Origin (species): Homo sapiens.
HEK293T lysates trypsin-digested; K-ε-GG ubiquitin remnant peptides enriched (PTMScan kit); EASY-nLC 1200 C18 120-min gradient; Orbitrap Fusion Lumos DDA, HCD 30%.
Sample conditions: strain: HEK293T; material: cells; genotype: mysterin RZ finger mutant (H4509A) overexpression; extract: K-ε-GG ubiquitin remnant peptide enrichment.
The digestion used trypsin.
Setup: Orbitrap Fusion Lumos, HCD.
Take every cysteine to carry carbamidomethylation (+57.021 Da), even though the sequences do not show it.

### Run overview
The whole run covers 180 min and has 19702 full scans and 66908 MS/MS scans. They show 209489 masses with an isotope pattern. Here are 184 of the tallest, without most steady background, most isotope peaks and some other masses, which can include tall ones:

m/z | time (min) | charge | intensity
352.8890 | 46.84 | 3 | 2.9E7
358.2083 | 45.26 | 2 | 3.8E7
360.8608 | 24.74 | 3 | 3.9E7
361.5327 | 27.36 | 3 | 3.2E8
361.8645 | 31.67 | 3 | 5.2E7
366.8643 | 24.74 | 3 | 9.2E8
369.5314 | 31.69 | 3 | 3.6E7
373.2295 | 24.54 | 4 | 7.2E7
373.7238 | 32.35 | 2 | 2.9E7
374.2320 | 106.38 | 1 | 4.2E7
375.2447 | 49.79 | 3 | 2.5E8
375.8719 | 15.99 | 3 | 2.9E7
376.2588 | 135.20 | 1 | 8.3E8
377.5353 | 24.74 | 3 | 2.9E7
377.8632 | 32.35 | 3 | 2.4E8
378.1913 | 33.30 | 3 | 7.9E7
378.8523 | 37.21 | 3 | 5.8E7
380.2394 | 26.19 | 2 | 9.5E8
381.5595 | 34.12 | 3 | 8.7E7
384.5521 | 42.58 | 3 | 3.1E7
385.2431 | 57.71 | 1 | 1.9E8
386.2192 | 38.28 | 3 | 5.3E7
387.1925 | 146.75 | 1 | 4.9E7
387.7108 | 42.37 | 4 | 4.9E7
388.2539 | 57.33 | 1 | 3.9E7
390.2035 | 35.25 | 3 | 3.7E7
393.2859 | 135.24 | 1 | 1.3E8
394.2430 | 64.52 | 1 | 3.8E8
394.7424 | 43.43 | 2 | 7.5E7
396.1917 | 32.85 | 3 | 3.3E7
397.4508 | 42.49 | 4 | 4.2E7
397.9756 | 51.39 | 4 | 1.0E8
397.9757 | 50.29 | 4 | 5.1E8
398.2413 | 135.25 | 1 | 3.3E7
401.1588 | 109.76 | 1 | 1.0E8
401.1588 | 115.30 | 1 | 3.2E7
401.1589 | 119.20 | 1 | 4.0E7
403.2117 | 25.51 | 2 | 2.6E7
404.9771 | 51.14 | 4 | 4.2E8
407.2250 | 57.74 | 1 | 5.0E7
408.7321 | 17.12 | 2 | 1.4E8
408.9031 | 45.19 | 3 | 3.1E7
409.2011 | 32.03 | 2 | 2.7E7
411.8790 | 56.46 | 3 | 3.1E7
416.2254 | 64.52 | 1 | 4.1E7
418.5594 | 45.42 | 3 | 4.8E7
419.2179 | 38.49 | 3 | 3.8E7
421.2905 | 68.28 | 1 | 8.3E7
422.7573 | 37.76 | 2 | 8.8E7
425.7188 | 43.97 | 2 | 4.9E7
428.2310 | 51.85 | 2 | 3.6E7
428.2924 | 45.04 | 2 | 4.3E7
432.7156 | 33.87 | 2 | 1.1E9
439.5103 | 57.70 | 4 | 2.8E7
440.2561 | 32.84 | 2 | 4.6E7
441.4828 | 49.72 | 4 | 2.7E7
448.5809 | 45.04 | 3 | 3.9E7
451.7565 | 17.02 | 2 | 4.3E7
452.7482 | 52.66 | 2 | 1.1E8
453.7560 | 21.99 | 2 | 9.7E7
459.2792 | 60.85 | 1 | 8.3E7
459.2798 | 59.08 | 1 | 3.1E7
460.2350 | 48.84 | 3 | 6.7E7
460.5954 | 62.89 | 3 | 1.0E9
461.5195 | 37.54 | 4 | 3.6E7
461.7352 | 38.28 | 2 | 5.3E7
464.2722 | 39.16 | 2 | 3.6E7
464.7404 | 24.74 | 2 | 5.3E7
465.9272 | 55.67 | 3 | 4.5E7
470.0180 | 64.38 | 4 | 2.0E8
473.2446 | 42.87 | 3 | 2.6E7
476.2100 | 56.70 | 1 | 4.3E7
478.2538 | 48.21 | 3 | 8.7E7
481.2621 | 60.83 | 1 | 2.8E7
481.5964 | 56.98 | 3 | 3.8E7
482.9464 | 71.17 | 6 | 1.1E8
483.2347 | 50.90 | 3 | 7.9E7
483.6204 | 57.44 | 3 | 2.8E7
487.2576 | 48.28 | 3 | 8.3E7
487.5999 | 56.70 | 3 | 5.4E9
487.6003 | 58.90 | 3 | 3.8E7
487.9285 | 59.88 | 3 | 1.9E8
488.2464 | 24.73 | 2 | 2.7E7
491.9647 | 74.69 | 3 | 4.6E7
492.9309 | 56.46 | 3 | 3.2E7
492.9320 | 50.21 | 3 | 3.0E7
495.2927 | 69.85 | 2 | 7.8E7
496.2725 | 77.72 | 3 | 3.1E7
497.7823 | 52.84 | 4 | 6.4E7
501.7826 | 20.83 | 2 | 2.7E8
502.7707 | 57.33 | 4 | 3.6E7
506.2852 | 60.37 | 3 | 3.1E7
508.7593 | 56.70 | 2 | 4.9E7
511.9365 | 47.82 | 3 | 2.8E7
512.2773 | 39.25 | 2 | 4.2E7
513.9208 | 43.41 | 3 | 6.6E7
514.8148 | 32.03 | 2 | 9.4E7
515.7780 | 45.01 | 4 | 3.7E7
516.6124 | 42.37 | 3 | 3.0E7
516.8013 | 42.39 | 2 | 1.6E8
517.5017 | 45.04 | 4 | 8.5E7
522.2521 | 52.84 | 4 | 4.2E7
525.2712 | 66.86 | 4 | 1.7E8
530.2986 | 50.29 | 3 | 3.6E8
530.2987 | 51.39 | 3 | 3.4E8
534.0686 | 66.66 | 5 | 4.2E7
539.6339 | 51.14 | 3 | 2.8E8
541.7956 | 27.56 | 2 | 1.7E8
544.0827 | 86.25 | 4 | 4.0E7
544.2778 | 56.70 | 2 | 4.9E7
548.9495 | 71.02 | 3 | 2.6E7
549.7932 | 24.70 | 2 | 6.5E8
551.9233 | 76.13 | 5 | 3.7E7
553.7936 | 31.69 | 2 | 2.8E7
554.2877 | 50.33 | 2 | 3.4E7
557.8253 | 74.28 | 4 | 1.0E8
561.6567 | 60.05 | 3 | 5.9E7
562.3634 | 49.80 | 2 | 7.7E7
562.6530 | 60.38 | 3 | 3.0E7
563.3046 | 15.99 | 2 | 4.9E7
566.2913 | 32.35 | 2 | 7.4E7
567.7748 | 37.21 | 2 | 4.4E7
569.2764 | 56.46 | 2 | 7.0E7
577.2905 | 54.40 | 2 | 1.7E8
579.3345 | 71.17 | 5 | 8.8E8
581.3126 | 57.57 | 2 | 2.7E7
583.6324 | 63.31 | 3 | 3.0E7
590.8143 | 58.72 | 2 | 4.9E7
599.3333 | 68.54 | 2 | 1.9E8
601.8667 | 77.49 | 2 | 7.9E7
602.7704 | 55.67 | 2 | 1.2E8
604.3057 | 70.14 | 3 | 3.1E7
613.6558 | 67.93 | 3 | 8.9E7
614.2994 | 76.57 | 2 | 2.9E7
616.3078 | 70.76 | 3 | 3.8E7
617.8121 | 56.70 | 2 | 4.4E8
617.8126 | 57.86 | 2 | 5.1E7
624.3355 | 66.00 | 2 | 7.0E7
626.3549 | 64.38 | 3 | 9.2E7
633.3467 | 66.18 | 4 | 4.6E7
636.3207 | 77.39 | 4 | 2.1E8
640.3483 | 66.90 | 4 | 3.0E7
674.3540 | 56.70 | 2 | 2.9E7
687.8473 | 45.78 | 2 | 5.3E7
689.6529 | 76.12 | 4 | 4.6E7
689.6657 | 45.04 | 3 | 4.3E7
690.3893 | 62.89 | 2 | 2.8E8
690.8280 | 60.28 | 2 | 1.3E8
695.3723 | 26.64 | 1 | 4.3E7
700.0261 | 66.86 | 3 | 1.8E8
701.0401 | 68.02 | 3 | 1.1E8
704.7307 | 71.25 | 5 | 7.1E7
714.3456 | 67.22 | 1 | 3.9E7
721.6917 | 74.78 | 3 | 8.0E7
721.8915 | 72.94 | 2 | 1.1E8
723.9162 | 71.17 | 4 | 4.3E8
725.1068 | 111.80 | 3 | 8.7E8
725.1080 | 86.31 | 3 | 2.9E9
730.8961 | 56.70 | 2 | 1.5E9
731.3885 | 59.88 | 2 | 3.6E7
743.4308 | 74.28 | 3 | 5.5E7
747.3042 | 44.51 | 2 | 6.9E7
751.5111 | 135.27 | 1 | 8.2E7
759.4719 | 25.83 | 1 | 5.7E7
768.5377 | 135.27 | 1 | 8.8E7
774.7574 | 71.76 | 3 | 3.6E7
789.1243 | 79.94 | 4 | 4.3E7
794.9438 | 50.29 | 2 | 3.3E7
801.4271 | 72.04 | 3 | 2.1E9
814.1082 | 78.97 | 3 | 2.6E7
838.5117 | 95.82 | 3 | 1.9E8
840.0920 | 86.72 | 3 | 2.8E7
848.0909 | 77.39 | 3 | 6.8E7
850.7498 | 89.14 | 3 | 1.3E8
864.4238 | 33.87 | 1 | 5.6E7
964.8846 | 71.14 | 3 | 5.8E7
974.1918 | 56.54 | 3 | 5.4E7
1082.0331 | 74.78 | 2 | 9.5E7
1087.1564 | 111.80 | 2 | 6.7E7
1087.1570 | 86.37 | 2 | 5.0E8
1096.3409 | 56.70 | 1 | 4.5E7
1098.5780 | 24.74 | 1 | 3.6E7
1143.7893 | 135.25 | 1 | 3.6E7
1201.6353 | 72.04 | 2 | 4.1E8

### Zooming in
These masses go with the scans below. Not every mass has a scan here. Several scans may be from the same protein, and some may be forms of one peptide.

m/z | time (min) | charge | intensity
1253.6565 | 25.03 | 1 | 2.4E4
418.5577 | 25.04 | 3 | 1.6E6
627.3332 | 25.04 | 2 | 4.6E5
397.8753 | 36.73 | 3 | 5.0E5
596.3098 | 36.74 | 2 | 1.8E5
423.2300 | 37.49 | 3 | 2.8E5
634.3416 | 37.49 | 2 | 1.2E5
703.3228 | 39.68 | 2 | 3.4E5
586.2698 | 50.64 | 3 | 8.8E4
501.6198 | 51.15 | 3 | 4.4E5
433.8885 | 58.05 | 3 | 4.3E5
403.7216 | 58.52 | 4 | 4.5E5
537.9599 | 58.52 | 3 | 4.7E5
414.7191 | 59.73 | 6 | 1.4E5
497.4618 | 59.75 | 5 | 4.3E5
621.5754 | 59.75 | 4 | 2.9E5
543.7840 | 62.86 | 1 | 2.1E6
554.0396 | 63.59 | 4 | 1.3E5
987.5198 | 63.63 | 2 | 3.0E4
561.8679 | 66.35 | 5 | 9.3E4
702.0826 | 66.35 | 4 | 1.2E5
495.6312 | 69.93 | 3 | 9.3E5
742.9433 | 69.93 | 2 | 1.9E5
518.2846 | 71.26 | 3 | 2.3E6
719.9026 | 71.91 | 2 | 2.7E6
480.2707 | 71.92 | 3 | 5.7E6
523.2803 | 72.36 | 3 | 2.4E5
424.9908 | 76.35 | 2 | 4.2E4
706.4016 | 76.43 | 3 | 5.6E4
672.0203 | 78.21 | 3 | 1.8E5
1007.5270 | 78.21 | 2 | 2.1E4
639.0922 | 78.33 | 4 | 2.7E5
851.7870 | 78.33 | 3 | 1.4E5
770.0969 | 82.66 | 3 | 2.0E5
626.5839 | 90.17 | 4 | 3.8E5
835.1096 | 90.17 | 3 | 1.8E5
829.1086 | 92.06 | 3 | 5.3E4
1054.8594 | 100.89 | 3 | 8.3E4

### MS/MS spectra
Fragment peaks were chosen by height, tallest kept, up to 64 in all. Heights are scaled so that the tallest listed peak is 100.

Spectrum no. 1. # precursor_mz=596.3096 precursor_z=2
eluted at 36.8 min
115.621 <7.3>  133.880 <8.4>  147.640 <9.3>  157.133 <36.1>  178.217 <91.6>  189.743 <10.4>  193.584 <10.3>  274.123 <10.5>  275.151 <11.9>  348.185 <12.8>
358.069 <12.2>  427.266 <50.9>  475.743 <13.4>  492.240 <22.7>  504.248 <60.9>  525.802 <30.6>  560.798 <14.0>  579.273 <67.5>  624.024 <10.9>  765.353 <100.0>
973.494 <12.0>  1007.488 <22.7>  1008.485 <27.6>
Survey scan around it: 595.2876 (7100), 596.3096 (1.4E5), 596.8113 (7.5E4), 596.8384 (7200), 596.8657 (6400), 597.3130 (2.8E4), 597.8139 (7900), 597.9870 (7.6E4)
Identified fragments:
ion	m/z
a2	157.133
y4	348.185
b3	427.266
y6	492.240
y9(2+)	504.248
y7	579.273
y8	765.353
y9	1007.488
y9+i	1008.485
Call: ALK[GG]WSSGGSGK (prob. 99%)
Protein: Golgi to ER traffic protein 4 homolog (GET4, Q7L5D6)

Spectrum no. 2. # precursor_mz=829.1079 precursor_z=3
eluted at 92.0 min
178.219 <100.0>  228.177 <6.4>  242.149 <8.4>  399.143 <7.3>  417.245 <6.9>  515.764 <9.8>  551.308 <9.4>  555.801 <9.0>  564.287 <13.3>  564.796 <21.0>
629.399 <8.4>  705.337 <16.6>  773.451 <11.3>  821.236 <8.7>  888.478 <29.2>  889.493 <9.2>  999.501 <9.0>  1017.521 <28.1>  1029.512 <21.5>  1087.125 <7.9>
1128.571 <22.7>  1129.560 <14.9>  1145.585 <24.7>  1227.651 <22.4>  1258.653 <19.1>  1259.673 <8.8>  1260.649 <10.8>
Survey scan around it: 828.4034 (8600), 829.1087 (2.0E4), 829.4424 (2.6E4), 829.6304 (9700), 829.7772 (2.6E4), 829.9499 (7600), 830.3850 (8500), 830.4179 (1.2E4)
Identified fragments: none made
Call: no peptide assigned

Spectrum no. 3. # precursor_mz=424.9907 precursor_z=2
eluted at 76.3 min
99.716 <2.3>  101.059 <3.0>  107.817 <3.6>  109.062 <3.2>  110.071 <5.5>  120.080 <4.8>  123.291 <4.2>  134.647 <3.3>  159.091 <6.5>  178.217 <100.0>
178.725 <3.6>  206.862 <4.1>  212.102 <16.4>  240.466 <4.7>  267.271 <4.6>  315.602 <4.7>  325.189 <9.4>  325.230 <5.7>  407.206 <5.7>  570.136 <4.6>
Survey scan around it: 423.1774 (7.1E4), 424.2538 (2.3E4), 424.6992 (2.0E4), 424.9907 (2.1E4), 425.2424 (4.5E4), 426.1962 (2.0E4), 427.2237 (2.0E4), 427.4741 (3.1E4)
Identified fragments: none made
Call: unassigned

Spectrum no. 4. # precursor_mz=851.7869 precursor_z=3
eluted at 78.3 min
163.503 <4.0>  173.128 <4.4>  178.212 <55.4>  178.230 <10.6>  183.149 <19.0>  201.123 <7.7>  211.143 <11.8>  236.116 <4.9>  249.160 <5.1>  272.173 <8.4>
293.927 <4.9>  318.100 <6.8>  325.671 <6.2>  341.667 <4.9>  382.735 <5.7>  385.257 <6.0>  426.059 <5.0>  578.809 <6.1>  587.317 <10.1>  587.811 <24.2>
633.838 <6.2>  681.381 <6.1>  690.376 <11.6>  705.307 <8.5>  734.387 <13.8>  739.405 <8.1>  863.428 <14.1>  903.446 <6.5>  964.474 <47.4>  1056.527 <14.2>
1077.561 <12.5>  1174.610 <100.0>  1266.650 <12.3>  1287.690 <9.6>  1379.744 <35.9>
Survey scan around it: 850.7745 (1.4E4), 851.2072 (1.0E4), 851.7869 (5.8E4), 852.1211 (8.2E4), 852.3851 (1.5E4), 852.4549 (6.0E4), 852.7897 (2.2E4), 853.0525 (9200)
Identified fragments:
ion	m/z
a2	173.128
PI-CO internal	183.149
b2	201.123
PI internal	211.143
y2	272.173
y3	385.257
y10-H2O(2+)	578.809
y5	587.317
y10(2+)	587.811
b11(2+)	633.838
b12(2+)	690.376
y6	734.387
y7	863.428
y8	964.474
b9	1056.527
y9	1077.561
y10	1174.610
b11	1266.650
y11	1287.690
b12	1379.744
Call: VTGNFK[GG]HASPILPITEFSDIPR (prob. 99%)
Protein: Lamina-associated polypeptide 2, isoforms beta/gamma (TMPO, P42167)

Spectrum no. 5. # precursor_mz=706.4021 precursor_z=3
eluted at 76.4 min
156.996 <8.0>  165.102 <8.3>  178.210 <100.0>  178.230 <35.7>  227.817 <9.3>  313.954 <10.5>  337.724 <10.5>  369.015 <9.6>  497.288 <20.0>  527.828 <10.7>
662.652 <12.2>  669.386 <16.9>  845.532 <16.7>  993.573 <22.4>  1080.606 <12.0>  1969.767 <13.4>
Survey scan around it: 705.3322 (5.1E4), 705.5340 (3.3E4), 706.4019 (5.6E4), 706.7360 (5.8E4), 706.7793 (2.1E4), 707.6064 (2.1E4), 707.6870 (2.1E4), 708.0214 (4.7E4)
Identified fragments:
ion	m/z
y8(2+)	497.288
y5	669.386
b8-H2O	845.532
y8	993.573
y9	1080.606
Call: ILIHSVSLSSSPNIMLLHR (prob. 60%)
Protein: WD repeat-containing protein 36 (WDR36, Q8NI36), if the peptide is right

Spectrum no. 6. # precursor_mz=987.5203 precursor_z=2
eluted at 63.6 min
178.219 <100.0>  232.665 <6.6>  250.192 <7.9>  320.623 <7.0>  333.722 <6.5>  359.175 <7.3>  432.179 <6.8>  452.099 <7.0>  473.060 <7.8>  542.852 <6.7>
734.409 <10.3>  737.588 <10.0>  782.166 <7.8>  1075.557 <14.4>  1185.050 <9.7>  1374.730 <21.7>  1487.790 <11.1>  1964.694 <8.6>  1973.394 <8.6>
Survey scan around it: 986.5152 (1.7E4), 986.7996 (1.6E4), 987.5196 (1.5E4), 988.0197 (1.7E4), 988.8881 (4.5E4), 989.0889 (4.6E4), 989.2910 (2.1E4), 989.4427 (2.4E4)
Identified fragments:
ion	m/z
b3	359.175
y11	1075.557
y13	1374.730
y14	1487.790
Call: MVQQLGK[GG]AEAAALTETAK (prob. 60%)
Protein: ATP-binding cassette sub-family C member 4 (ABCC4, O15439), if the peptide is right

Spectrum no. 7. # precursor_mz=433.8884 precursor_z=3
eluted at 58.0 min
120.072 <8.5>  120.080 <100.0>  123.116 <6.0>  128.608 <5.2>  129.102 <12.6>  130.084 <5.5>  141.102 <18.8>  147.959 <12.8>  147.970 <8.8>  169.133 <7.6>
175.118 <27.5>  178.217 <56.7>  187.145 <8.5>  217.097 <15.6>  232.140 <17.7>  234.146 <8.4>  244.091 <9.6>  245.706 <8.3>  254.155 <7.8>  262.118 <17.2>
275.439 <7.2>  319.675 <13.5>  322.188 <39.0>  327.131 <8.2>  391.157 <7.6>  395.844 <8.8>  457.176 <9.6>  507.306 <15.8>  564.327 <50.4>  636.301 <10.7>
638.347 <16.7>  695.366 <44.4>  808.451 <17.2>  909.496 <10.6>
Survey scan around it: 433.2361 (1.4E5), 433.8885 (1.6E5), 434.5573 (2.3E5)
Identified fragments:
ion	m/z
immonium F	120.080
y1	175.118
NE internal	244.091
b2	262.118
y2	322.188
b3	391.157
y3	564.327
y4	695.366
y5	808.451
y6	909.496
Call: FNETLMK[GG]FR (prob. 99%)
Protein: WD repeat-containing protein 36 (WDR36, Q8NI36)

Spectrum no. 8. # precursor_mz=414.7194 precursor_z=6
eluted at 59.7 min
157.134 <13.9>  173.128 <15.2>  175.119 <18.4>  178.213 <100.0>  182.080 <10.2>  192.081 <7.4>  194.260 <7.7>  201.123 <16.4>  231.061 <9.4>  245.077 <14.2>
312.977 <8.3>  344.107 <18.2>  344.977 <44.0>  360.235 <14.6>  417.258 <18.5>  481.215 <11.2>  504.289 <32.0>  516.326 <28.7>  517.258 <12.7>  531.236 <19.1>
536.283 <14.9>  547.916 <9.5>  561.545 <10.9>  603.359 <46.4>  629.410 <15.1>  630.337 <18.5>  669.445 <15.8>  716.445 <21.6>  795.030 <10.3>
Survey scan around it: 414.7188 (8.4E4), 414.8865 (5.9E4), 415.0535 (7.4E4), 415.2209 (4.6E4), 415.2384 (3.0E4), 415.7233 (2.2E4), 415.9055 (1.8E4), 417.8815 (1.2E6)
Identified fragments:
ion	m/z
a2	157.134
y1	175.119
y2	417.258
y3	516.326
b10(2+)	531.236
y4	629.410
Call: AISHEHSPSDLEAHFVPLVK[GG]R (prob. 90%)
Protein: Serine/threonine-protein phosphatase 2A 65 kDa regulatory subunit A alpha isoform (PPP2R1A, P30153)

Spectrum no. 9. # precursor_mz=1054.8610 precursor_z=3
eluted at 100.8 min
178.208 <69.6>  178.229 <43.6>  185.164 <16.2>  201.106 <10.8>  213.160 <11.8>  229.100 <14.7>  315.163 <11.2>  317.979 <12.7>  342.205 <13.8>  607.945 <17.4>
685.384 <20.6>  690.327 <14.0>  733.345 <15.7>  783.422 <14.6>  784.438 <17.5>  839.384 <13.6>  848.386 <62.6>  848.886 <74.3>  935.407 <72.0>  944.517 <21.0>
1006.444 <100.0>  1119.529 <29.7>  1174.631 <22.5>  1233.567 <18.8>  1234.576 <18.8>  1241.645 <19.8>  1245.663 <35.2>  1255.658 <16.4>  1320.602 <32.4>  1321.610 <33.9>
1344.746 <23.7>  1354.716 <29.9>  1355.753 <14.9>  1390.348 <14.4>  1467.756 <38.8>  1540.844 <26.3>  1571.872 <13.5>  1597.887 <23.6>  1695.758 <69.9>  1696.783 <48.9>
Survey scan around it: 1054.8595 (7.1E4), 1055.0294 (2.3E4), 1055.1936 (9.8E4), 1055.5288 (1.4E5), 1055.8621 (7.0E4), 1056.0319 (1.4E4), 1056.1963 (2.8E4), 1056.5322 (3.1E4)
Identified fragments:
ion	m/z
a2	185.164
PM-CO internal	201.106
b2	213.160
PM internal	229.100
b3	342.205
PMFSNL internal	690.327
y6	733.345
b7	783.422
y15-H2O(2+)	839.384
y7	848.386
y8	935.407
y9	1006.444
y10	1119.529
y11	1233.567
y11+i	1234.576
b10	1241.645
y12	1320.602
y12+i	1321.610
b11	1354.716
y15	1695.758
Call: VLELDNVK[GG]SEIIPMFSNLASDEQDSVR (prob. 99%)
Protein: Serine/threonine-protein phosphatase 2A 65 kDa regulatory subunit A alpha isoform (PPP2R1A, P30153)

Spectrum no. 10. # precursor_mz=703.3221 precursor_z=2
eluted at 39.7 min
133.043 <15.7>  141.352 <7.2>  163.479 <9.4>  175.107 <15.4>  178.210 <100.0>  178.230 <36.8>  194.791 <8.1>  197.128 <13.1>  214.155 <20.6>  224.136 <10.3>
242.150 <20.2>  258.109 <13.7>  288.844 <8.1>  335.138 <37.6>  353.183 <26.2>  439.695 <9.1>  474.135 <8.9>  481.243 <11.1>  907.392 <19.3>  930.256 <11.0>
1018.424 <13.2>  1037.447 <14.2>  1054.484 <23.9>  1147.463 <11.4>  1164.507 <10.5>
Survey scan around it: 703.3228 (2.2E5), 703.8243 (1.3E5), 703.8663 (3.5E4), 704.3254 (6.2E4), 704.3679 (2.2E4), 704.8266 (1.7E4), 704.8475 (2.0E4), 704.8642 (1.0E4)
Identified fragments:
ion	m/z
immonium C(cam)	133.043
y2	175.107
a2	214.155
b2-H2O	224.136
b2	242.150
QE internal	258.109
y3	335.138
b3-NH3	353.183
b4-H2O	481.243
y7	907.392
y8-H2O	1018.424
b8-NH3	1054.484
y9-NH3	1147.463
Call: QLQEK[GG]QSDCGV (prob. 90%)
Protein: Vesicle-trafficking protein SEC22c (SEC22C, Q9BRL7)

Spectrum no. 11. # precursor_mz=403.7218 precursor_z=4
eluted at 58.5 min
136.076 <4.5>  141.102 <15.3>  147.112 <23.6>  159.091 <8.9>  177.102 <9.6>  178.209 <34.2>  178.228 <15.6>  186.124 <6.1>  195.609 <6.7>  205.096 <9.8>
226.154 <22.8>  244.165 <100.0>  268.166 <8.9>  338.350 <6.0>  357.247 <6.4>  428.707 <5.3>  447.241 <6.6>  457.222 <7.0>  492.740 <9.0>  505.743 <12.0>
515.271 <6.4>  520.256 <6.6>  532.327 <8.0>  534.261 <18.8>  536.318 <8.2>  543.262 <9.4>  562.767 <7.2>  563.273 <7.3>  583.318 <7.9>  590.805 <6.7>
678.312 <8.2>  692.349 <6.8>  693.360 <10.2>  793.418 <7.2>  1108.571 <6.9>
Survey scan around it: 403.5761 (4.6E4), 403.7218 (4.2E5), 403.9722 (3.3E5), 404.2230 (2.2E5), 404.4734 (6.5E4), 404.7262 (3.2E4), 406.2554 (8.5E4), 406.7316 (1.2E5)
Identified fragments:
ion	m/z
y1	147.112
immonium W	159.091
a2	177.102
b2	205.096
y2-H2O	226.154
y2	244.165
y3	357.247
b3	447.241
b9-H2O(2+)	562.767
b9-H2O(2+)+i	563.273
y10(2+)	583.318
Call: FGK[GG]EWAHATIIPK (prob. 90%)
Protein: Serine/threonine-protein phosphatase 2A 65 kDa regulatory subunit A alpha isoform (PPP2R1A, P30153)

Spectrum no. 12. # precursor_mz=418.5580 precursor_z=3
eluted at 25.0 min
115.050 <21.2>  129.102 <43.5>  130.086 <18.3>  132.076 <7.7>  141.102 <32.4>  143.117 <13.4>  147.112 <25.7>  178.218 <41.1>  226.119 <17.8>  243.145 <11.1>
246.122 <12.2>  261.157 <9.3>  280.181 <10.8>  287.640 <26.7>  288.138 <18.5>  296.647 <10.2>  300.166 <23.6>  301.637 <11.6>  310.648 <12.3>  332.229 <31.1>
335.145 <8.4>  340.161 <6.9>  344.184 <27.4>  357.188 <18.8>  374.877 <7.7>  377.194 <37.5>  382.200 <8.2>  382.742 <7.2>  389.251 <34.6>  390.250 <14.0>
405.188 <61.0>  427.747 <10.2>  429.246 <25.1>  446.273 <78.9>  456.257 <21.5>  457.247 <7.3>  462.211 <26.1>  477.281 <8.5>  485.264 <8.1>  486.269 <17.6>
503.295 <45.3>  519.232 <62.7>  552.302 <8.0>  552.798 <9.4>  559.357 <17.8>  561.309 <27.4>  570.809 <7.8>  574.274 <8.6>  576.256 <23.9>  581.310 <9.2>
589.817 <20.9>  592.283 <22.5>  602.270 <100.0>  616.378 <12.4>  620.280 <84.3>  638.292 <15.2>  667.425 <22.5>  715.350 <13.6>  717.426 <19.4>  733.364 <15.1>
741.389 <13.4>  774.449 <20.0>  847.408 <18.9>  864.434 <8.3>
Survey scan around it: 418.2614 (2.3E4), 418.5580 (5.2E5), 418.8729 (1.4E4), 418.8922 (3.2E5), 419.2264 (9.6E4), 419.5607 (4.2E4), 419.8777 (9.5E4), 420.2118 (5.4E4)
Identified fragments:
ion	m/z
y1-H2O	129.102
y1-NH3	130.086
y1	147.112
y2	389.251
b4-H2O	405.188
b5-H2O	462.211
y3-NH3	486.269
y3	503.295
b6-H2O	519.232
y4	616.378
b7-H2O	620.280
b7	638.292
y5	717.426
b8-H2O	733.364
y6	774.449
b9-H2O	847.408
Call: EGVHGGTLNK[GG]K (prob. 98%)
Protein: Isoform IIb of Profilin-2 (PFN2, P35080-2)

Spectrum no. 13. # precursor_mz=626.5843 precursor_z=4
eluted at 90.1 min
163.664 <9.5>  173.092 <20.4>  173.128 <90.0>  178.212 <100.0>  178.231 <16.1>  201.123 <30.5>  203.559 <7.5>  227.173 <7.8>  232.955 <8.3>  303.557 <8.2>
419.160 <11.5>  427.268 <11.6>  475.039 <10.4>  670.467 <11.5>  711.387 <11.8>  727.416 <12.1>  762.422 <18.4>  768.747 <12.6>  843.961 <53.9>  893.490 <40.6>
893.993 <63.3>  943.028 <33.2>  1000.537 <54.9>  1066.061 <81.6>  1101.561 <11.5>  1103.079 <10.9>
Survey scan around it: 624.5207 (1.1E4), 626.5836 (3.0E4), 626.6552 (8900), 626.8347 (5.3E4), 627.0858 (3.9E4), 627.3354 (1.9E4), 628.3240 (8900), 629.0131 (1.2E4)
Identified fragments:
ion	m/z
TA internal	173.092
a2	173.128
b2	201.123
TAMD internal	419.160
y14(2+)	762.422
y15(2+)	843.961
y16(2+)	893.490
y16(2+)+i	893.993
y17(2+)	943.028
y18(2+)	1000.537
y19(2+)	1066.061
y20(2+)	1101.561
Call: TVTAMDVVYALKRQGRTLYGFGG (prob. 90%)
Protein: Histone H4 (H4C1, P62805)

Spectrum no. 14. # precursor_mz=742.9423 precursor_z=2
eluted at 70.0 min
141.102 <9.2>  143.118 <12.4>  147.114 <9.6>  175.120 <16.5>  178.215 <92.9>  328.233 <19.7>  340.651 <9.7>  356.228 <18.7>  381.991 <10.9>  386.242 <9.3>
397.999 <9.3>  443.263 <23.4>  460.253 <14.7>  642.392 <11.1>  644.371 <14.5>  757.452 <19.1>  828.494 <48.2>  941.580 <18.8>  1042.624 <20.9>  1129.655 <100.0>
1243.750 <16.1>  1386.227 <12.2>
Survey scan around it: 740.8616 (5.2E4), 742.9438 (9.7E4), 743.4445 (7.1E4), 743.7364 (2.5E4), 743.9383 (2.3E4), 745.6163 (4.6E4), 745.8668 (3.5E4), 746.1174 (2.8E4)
Identified fragments:
ion	m/z
y1	175.120
a2	328.233
b2	356.228
b3	443.263
y4	460.253
y6	644.371
y7	757.452
y8	828.494
y9	941.580
y10	1042.624
y11	1129.655
Call: K[GG]LSTIALALGVER (prob. 99%)
Protein: Serine/threonine-protein phosphatase 2A 65 kDa regulatory subunit A alpha isoform (PPP2R1A, P30153) (or a close relative)

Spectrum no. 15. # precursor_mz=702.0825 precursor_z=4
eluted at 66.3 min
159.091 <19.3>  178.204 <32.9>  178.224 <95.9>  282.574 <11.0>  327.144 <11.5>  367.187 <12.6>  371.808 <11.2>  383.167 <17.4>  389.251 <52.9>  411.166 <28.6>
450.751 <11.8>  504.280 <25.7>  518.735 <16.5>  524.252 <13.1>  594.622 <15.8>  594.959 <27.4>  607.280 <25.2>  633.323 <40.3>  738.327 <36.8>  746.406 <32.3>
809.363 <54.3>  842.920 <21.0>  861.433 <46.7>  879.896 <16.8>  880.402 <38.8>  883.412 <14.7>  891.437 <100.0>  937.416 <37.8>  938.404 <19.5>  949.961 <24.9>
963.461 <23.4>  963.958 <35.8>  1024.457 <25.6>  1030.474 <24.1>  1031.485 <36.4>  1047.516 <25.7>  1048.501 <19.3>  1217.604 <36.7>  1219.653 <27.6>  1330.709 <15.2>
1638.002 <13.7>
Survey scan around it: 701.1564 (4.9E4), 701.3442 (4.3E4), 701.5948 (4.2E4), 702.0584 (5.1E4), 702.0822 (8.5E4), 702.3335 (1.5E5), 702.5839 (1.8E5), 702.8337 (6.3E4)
Identified fragments:
ion	m/z
immonium W	159.091
a4	383.167
y2	389.251
b4	411.166
y3	504.280
y7(2+)	524.252
y14(3+)	594.622
y14(3+)+i	594.959
b6	607.280
y4	633.323
b7	738.327
y5	746.406
b8	809.363
y13(2+)	842.920
y6	861.433
b18(2+)	879.896
b9	880.402
y14(2+)	891.437
b10	937.416
y16(2+)	963.461
b19-H2O(2+)	963.958
b11	1024.457
b20(2+)	1030.474
y7	1047.516
y9	1217.604
y10	1330.709
Call: TDGHPVMAAGSPCGHIGLWDLEDK[GG]K (prob. 98%)
Protein: WD repeat-containing protein 36 (WDR36, Q8NI36)

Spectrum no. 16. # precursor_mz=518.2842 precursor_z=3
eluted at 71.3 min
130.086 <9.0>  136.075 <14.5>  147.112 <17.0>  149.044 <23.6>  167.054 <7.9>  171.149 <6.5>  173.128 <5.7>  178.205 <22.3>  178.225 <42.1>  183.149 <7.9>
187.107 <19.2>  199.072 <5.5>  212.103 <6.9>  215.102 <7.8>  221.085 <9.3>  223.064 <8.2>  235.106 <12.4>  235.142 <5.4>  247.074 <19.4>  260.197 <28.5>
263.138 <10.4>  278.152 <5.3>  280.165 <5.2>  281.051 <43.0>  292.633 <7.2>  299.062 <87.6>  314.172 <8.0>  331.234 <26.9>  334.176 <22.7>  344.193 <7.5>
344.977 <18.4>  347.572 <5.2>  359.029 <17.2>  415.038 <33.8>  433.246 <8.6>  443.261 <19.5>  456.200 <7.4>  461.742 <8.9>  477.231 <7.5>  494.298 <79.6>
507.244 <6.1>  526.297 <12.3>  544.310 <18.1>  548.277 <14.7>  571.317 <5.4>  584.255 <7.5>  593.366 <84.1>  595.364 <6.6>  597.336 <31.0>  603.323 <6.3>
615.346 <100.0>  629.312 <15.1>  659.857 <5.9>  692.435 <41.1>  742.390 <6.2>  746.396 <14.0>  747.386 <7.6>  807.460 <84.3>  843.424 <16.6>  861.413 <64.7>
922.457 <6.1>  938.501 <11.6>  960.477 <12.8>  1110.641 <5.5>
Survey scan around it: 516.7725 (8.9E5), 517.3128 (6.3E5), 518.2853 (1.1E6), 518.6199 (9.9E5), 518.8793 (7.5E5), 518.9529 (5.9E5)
Identified fragments:
ion	m/z
y1-NH3	130.086
immonium Y	136.075
y1	147.112
DV-CO internal	187.107
DV internal	215.102
YA internal	235.106
VY-CO internal	235.142
MD internal	247.074
y2	260.197
VY internal	263.138
DVV internal	314.172
y3	331.234
VYA internal	334.176
b2	344.193
VVYA internal	433.246
b3	443.261
DVVY internal	477.231
y4	494.298
b4-H2O	526.297
b4	544.310
y5	593.366
b5-H2O	597.336
b5	615.346
y6	692.435
y7	807.460
b7	861.413
y8	938.501
b8	960.477
Call: K[GG]TVTAMDVVYALK (prob. 99%)
Protein: Histone H4 (H4C1, P62805)

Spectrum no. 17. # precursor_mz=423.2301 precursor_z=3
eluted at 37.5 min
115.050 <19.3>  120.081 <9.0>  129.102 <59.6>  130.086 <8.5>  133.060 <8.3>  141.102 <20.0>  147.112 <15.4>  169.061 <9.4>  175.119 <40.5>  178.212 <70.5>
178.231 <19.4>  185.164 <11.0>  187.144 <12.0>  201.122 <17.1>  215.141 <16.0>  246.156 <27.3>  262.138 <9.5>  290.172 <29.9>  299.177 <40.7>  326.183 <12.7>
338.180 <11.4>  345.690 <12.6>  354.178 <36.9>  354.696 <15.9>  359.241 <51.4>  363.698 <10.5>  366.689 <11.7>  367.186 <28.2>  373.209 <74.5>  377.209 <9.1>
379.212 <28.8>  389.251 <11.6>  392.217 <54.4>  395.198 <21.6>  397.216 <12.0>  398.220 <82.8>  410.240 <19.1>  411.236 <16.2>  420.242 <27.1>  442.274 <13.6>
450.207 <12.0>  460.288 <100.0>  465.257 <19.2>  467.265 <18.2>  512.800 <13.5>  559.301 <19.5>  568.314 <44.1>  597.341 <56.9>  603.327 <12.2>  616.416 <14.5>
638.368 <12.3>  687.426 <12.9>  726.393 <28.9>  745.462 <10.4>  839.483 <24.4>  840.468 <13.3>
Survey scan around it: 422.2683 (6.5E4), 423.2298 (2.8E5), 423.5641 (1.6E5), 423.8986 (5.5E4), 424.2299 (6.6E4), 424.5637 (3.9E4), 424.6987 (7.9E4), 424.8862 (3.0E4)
Identified fragments:
ion	m/z
b2-H2O	169.061
y1	175.119
y2	246.156
y5-H2O(2+)	290.172
y5(2+)	299.177
y6-H2O(2+)	354.696
y3	359.241
y6(2+)	363.698
y7-H2O(2+)	411.236
y7(2+)	420.242
y4-H2O	442.274
y4	460.288
y5	597.341
y6	726.393
y7	839.483
Call: EGK[GG]LEHTLAR (prob. 99%)
Protein: Calcium-transporting ATPase type 2C member 1 (ATP2C1, P98194)

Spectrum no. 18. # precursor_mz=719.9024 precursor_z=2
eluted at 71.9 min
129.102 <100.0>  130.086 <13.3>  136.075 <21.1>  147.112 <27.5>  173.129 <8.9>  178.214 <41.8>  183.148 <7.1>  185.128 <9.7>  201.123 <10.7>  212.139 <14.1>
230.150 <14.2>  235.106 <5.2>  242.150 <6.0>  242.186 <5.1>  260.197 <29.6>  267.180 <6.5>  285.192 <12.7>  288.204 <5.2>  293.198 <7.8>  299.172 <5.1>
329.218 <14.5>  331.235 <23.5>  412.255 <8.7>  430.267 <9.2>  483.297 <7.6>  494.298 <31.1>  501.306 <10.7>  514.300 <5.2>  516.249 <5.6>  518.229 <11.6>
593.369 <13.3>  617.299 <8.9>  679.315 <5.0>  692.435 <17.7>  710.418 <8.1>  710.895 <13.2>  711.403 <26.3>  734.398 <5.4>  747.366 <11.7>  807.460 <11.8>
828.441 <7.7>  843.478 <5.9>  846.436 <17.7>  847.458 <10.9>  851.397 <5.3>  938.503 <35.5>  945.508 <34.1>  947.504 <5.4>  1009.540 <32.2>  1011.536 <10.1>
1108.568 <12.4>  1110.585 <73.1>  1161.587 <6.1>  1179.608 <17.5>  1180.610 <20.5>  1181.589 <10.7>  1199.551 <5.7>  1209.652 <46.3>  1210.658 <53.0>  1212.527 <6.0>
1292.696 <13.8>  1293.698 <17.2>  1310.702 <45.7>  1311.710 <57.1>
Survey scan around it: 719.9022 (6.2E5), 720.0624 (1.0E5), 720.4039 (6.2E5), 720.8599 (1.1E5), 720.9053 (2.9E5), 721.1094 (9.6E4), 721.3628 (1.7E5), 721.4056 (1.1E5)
Against scan 16, this peptide measures about 114.04 Da lighter. Recurring here: scan 16's y1, y2, y3, y4, y5, y6, y7 and y8. Shifted by that mass: that scan's b2 to 230.150, b3 to 329.218, b4 to 430.267, b5 to 501.306, b7 to 747.366.
Identified fragments:
ion	m/z
y1-H2O	129.102
y1-NH3	130.086
immonium Y	136.075
y1	147.112
TV-CO internal	173.129
AL internal	185.128
TV internal	201.123
b2-H2O	212.139
b2	230.150
YA internal	235.106
y2-H2O	242.186
y2	260.197
b3	329.218
y3	331.235
b4-H2O	412.255
b4	430.267
b5-H2O	483.297
y4	494.298
b5	501.306
y5	593.369
y6	692.435
precursor-H2O(2+)	710.895
b7	747.366
y7	807.460
b8	846.436
y8	938.503
b9	945.508
y9	1009.540
b10	1108.568
y10	1110.585
b11-H2O	1161.587
b11	1179.608
b11+i	1180.610
y11	1209.652
y11+i	1210.658
b12	1292.696
b12+i	1293.698
y12	1310.702
y12+i	1311.710
Call: KTVTAMDVVYALK (prob. 99%)
Protein: Histone H4 (H4C1, P62805)

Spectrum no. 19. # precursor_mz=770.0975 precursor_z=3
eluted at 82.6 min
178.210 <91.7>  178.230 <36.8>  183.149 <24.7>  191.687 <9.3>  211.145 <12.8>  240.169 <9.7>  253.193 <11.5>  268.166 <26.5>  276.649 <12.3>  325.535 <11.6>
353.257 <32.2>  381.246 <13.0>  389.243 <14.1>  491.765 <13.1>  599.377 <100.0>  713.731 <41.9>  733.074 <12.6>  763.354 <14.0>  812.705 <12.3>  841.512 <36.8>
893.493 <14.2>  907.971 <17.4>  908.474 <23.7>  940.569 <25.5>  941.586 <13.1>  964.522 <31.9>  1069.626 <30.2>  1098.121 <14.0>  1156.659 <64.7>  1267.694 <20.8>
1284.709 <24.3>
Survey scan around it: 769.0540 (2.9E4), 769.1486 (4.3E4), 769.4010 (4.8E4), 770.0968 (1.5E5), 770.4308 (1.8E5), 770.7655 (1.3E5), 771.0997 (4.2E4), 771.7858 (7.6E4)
Identified fragments:
ion	m/z
PI-CO internal	183.149
PI internal	211.145
a3	240.169
b3	268.166
a4	353.257
b4	381.246
y3	389.243
y5	599.377
y6	841.512
y15(2+)	907.971
y15(2+)+i	908.474
y7	940.569
y16(2+)	964.522
y8	1069.626
y19(2+)	1098.121
y9	1156.659
y10-NH3	1267.694
y10	1284.709
Call: IGPILDNSTLQSEVK[GG]PILEK (prob. 99%)
Protein: Serine/threonine-protein phosphatase 2A 65 kDa regulatory subunit A alpha isoform (PPP2R1A, P30153)

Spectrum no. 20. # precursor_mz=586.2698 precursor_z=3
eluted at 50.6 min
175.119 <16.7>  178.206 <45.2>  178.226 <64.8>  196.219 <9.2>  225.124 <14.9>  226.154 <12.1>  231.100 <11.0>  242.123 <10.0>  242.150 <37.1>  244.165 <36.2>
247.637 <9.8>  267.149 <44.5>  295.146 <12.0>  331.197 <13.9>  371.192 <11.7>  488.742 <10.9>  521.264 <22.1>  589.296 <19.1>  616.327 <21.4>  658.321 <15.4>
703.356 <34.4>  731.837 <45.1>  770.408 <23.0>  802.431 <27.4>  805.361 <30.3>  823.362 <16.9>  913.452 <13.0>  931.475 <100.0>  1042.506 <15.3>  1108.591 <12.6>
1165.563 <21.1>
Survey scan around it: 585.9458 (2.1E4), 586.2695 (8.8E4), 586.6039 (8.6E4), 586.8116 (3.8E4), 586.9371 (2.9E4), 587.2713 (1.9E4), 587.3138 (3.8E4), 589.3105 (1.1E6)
Identified fragments:
ion	m/z
y2-H2O	226.154
y2	244.165
a2	267.149
b2	295.146
y3	331.197
y6	616.327
y11(2+)	731.837
y12(2+)	805.361
y9	1165.563
Call: FFCHFCK[GG]GEVSPK (prob. 99%)
Protein: E3 ubiquitin-protein ligase RNF115 (RNF115, Q9Y4L5)
Looks chimeric with: IQEVADELQK (2+), giving b2 242.150, b3 371.192, y6 703.356, y7 802.431, y8 931.475

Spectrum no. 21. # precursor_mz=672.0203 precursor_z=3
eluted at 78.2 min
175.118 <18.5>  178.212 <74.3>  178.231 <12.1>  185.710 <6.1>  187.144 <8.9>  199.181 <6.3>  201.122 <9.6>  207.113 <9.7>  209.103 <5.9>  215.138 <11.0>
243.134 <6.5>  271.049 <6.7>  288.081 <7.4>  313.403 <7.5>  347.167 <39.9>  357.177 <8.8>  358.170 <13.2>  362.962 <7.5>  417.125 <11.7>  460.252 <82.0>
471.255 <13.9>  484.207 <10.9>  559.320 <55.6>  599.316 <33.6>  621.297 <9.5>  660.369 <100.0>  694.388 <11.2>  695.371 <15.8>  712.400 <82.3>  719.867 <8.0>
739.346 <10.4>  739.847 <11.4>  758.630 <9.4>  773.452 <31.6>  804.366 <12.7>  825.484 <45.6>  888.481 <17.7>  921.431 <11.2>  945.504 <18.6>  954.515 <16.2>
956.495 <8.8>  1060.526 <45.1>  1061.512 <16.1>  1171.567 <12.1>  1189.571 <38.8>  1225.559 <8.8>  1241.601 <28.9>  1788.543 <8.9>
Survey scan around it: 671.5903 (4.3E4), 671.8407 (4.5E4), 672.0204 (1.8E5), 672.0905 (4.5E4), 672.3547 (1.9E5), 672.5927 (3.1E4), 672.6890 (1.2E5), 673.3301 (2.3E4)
Identified fragments:
ion	m/z
y1	175.118
LT-CO internal	187.144
TV internal	201.122
LT internal	215.138
LE internal	243.134
DGD internal	288.081
y3	347.167
DLQ internal	357.177
b2	358.170
EDGD internal	417.125
y4	460.252
b3	471.255
y5	559.320
b4	599.316
y6	660.369
b5-H2O	694.388
b5-NH3	695.371
b5	712.400
y7	773.452
b6	825.484
y8	888.481
y9	945.504
y10	1060.526
y11-H2O	1171.567
y11	1189.571
b10	1241.601
Call: K[GG]DLQLLEDGDLTVIGDR (prob. 99%)
Protein: ATP-binding cassette sub-family C member 4 (ABCC4, O15439)

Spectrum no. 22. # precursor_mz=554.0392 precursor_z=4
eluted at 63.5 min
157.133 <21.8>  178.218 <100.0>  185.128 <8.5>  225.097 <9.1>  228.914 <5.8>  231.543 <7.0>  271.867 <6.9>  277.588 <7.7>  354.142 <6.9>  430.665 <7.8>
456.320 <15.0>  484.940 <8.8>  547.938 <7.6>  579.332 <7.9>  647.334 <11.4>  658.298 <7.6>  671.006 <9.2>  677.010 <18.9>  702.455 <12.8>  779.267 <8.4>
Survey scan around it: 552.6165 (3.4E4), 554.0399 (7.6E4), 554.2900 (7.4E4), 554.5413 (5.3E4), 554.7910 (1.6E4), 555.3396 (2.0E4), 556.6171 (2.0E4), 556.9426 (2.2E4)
Identified fragments:
ion	m/z
a2	157.133
b2	185.128
SHE internal	354.142
y4	456.320
y18(3+)	677.010
y6	702.455
Call: AISHEHSPSDLEAHFVPLVK (prob. 60%)
Protein: Serine/threonine-protein phosphatase 2A 65 kDa regulatory subunit A alpha isoform (PPP2R1A, P30153), if the peptide is right

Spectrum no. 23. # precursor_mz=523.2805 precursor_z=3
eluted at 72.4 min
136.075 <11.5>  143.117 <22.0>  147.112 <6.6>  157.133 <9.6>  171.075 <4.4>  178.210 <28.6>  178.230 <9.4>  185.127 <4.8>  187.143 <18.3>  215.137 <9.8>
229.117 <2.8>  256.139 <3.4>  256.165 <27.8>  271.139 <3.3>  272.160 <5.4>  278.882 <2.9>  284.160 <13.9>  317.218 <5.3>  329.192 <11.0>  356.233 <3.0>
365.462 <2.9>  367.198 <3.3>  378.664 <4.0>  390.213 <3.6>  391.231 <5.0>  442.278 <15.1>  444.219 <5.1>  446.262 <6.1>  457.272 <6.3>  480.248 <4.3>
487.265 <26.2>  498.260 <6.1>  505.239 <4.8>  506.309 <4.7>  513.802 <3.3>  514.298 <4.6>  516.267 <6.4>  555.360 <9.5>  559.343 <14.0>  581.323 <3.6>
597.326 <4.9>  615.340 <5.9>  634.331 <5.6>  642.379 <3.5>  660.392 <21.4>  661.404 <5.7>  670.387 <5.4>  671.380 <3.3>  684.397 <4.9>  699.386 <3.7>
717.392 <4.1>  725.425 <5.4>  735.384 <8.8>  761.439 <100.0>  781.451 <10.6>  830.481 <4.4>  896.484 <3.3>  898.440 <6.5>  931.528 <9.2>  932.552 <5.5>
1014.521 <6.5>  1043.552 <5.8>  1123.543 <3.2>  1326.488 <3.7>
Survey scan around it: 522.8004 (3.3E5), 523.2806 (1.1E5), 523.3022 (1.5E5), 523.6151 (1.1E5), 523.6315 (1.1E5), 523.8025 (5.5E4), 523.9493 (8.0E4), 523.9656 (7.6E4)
Identified fragments:
ion	m/z
immonium Y	136.075
y1	147.112
y3	390.213
b3	444.219
y4	487.265
y5	634.331
b5	670.387
y6	735.384
y7	898.440
Call: SNK[GG]LLYTFPGWK (prob. 90%)
Protein: WD repeat-containing protein 36 (WDR36, Q8NI36)

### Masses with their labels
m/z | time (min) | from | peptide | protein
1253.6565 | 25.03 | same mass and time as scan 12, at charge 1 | EGVHGGTLNK[GG]K | PFN2
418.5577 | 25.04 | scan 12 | EGVHGGTLNK[GG]K | PFN2
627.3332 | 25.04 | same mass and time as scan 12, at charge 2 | EGVHGGTLNK[GG]K | PFN2
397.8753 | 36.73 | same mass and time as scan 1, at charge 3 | ALK[GG]WSSGGSGK | GET4
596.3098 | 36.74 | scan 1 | ALK[GG]WSSGGSGK | GET4
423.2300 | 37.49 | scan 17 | EGK[GG]LEHTLAR | ATP2C1
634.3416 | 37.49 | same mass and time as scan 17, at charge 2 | EGK[GG]LEHTLAR | ATP2C1
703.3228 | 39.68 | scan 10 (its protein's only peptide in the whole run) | QLQEK[GG]QSDCGV | SEC22C (rests on one peptide)
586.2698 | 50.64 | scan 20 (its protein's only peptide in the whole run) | FFCHFCK[GG]GEVSPK | RNF115 (rests on one peptide)
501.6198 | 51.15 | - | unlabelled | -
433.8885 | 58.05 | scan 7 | FNETLMK[GG]FR | WDR36
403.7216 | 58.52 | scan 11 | FGK[GG]EWAHATIIPK | PPP2R1A
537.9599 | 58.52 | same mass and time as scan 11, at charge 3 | FGK[GG]EWAHATIIPK | PPP2R1A
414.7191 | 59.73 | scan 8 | AISHEHSPSDLEAHFVPLVK[GG]R | PPP2R1A
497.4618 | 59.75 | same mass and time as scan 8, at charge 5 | AISHEHSPSDLEAHFVPLVK[GG]R | PPP2R1A
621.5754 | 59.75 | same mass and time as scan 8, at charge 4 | AISHEHSPSDLEAHFVPLVK[GG]R | PPP2R1A
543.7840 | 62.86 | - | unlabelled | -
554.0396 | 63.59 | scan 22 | AISHEHSPSDLEAHFVPLVK (uncertain) | PPP2R1A, if the peptide is right
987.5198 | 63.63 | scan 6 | MVQQLGK[GG]AEAAALTETAK (uncertain) | ABCC4, if the peptide is right
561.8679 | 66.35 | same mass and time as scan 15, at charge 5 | TDGHPVMAAGSPCGHIGLWDLEDK[GG]K | WDR36
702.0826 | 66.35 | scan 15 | TDGHPVMAAGSPCGHIGLWDLEDK[GG]K | WDR36
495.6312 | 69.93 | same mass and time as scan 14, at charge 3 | K[GG]LSTIALALGVER | PPP2R1A (or a close relative)
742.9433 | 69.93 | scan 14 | K[GG]LSTIALALGVER | PPP2R1A (or a close relative)
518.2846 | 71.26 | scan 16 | K[GG]TVTAMDVVYALK | H4C1
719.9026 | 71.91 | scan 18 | KTVTAMDVVYALK | H4C1
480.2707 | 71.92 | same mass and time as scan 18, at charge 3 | KTVTAMDVVYALK | H4C1
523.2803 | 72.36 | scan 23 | SNK[GG]LLYTFPGWK | WDR36
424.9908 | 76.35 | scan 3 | unlabelled | -
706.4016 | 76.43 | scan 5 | ILIHSVSLSSSPNIMLLHR (uncertain) | WDR36, if the peptide is right
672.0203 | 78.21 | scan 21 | K[GG]DLQLLEDGDLTVIGDR | ABCC4
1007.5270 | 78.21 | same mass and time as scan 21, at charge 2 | K[GG]DLQLLEDGDLTVIGDR | ABCC4
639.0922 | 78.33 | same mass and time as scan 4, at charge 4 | VTGNFK[GG]HASPILPITEFSDIPR | TMPO
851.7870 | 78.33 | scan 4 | VTGNFK[GG]HASPILPITEFSDIPR | TMPO
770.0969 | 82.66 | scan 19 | IGPILDNSTLQSEVK[GG]PILEK | PPP2R1A
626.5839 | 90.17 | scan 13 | TVTAMDVVYALKRQGRTLYGFGG | H4C1
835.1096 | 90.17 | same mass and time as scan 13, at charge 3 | TVTAMDVVYALKRQGRTLYGFGG | H4C1
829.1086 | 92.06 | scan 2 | unlabelled | -
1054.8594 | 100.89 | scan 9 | VLELDNVK[GG]SEIIPMFSNLASDEQDSVR | PPP2R1A

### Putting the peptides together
- Scans 7, 15 and 23: 3 peptides of WD repeat-containing protein 36 (WDR36, Q8NI36). These scans cover residues 180-191, 222-230 and 243-267 of its 895 residues. Scan 5 may belong here too.
- Scans 8, 9, 11, 14 and 19: 5 peptides of Serine/threonine-protein phosphatase 2A 65 kDa regulatory subunit A alpha isoform (PPP2R1A, P30153). These scans cover residues 34-46, 114-134, 195-221, 473-485 and 547-566 of its 589 residues. 1 of the peptides could also come from a close relative. Scan 22 may belong here too.
- Scans 13, 16 and 18: 2 peptides of Histone H4 (H4C1, P62805). These scans cover residues 80-103 of its 103 residues.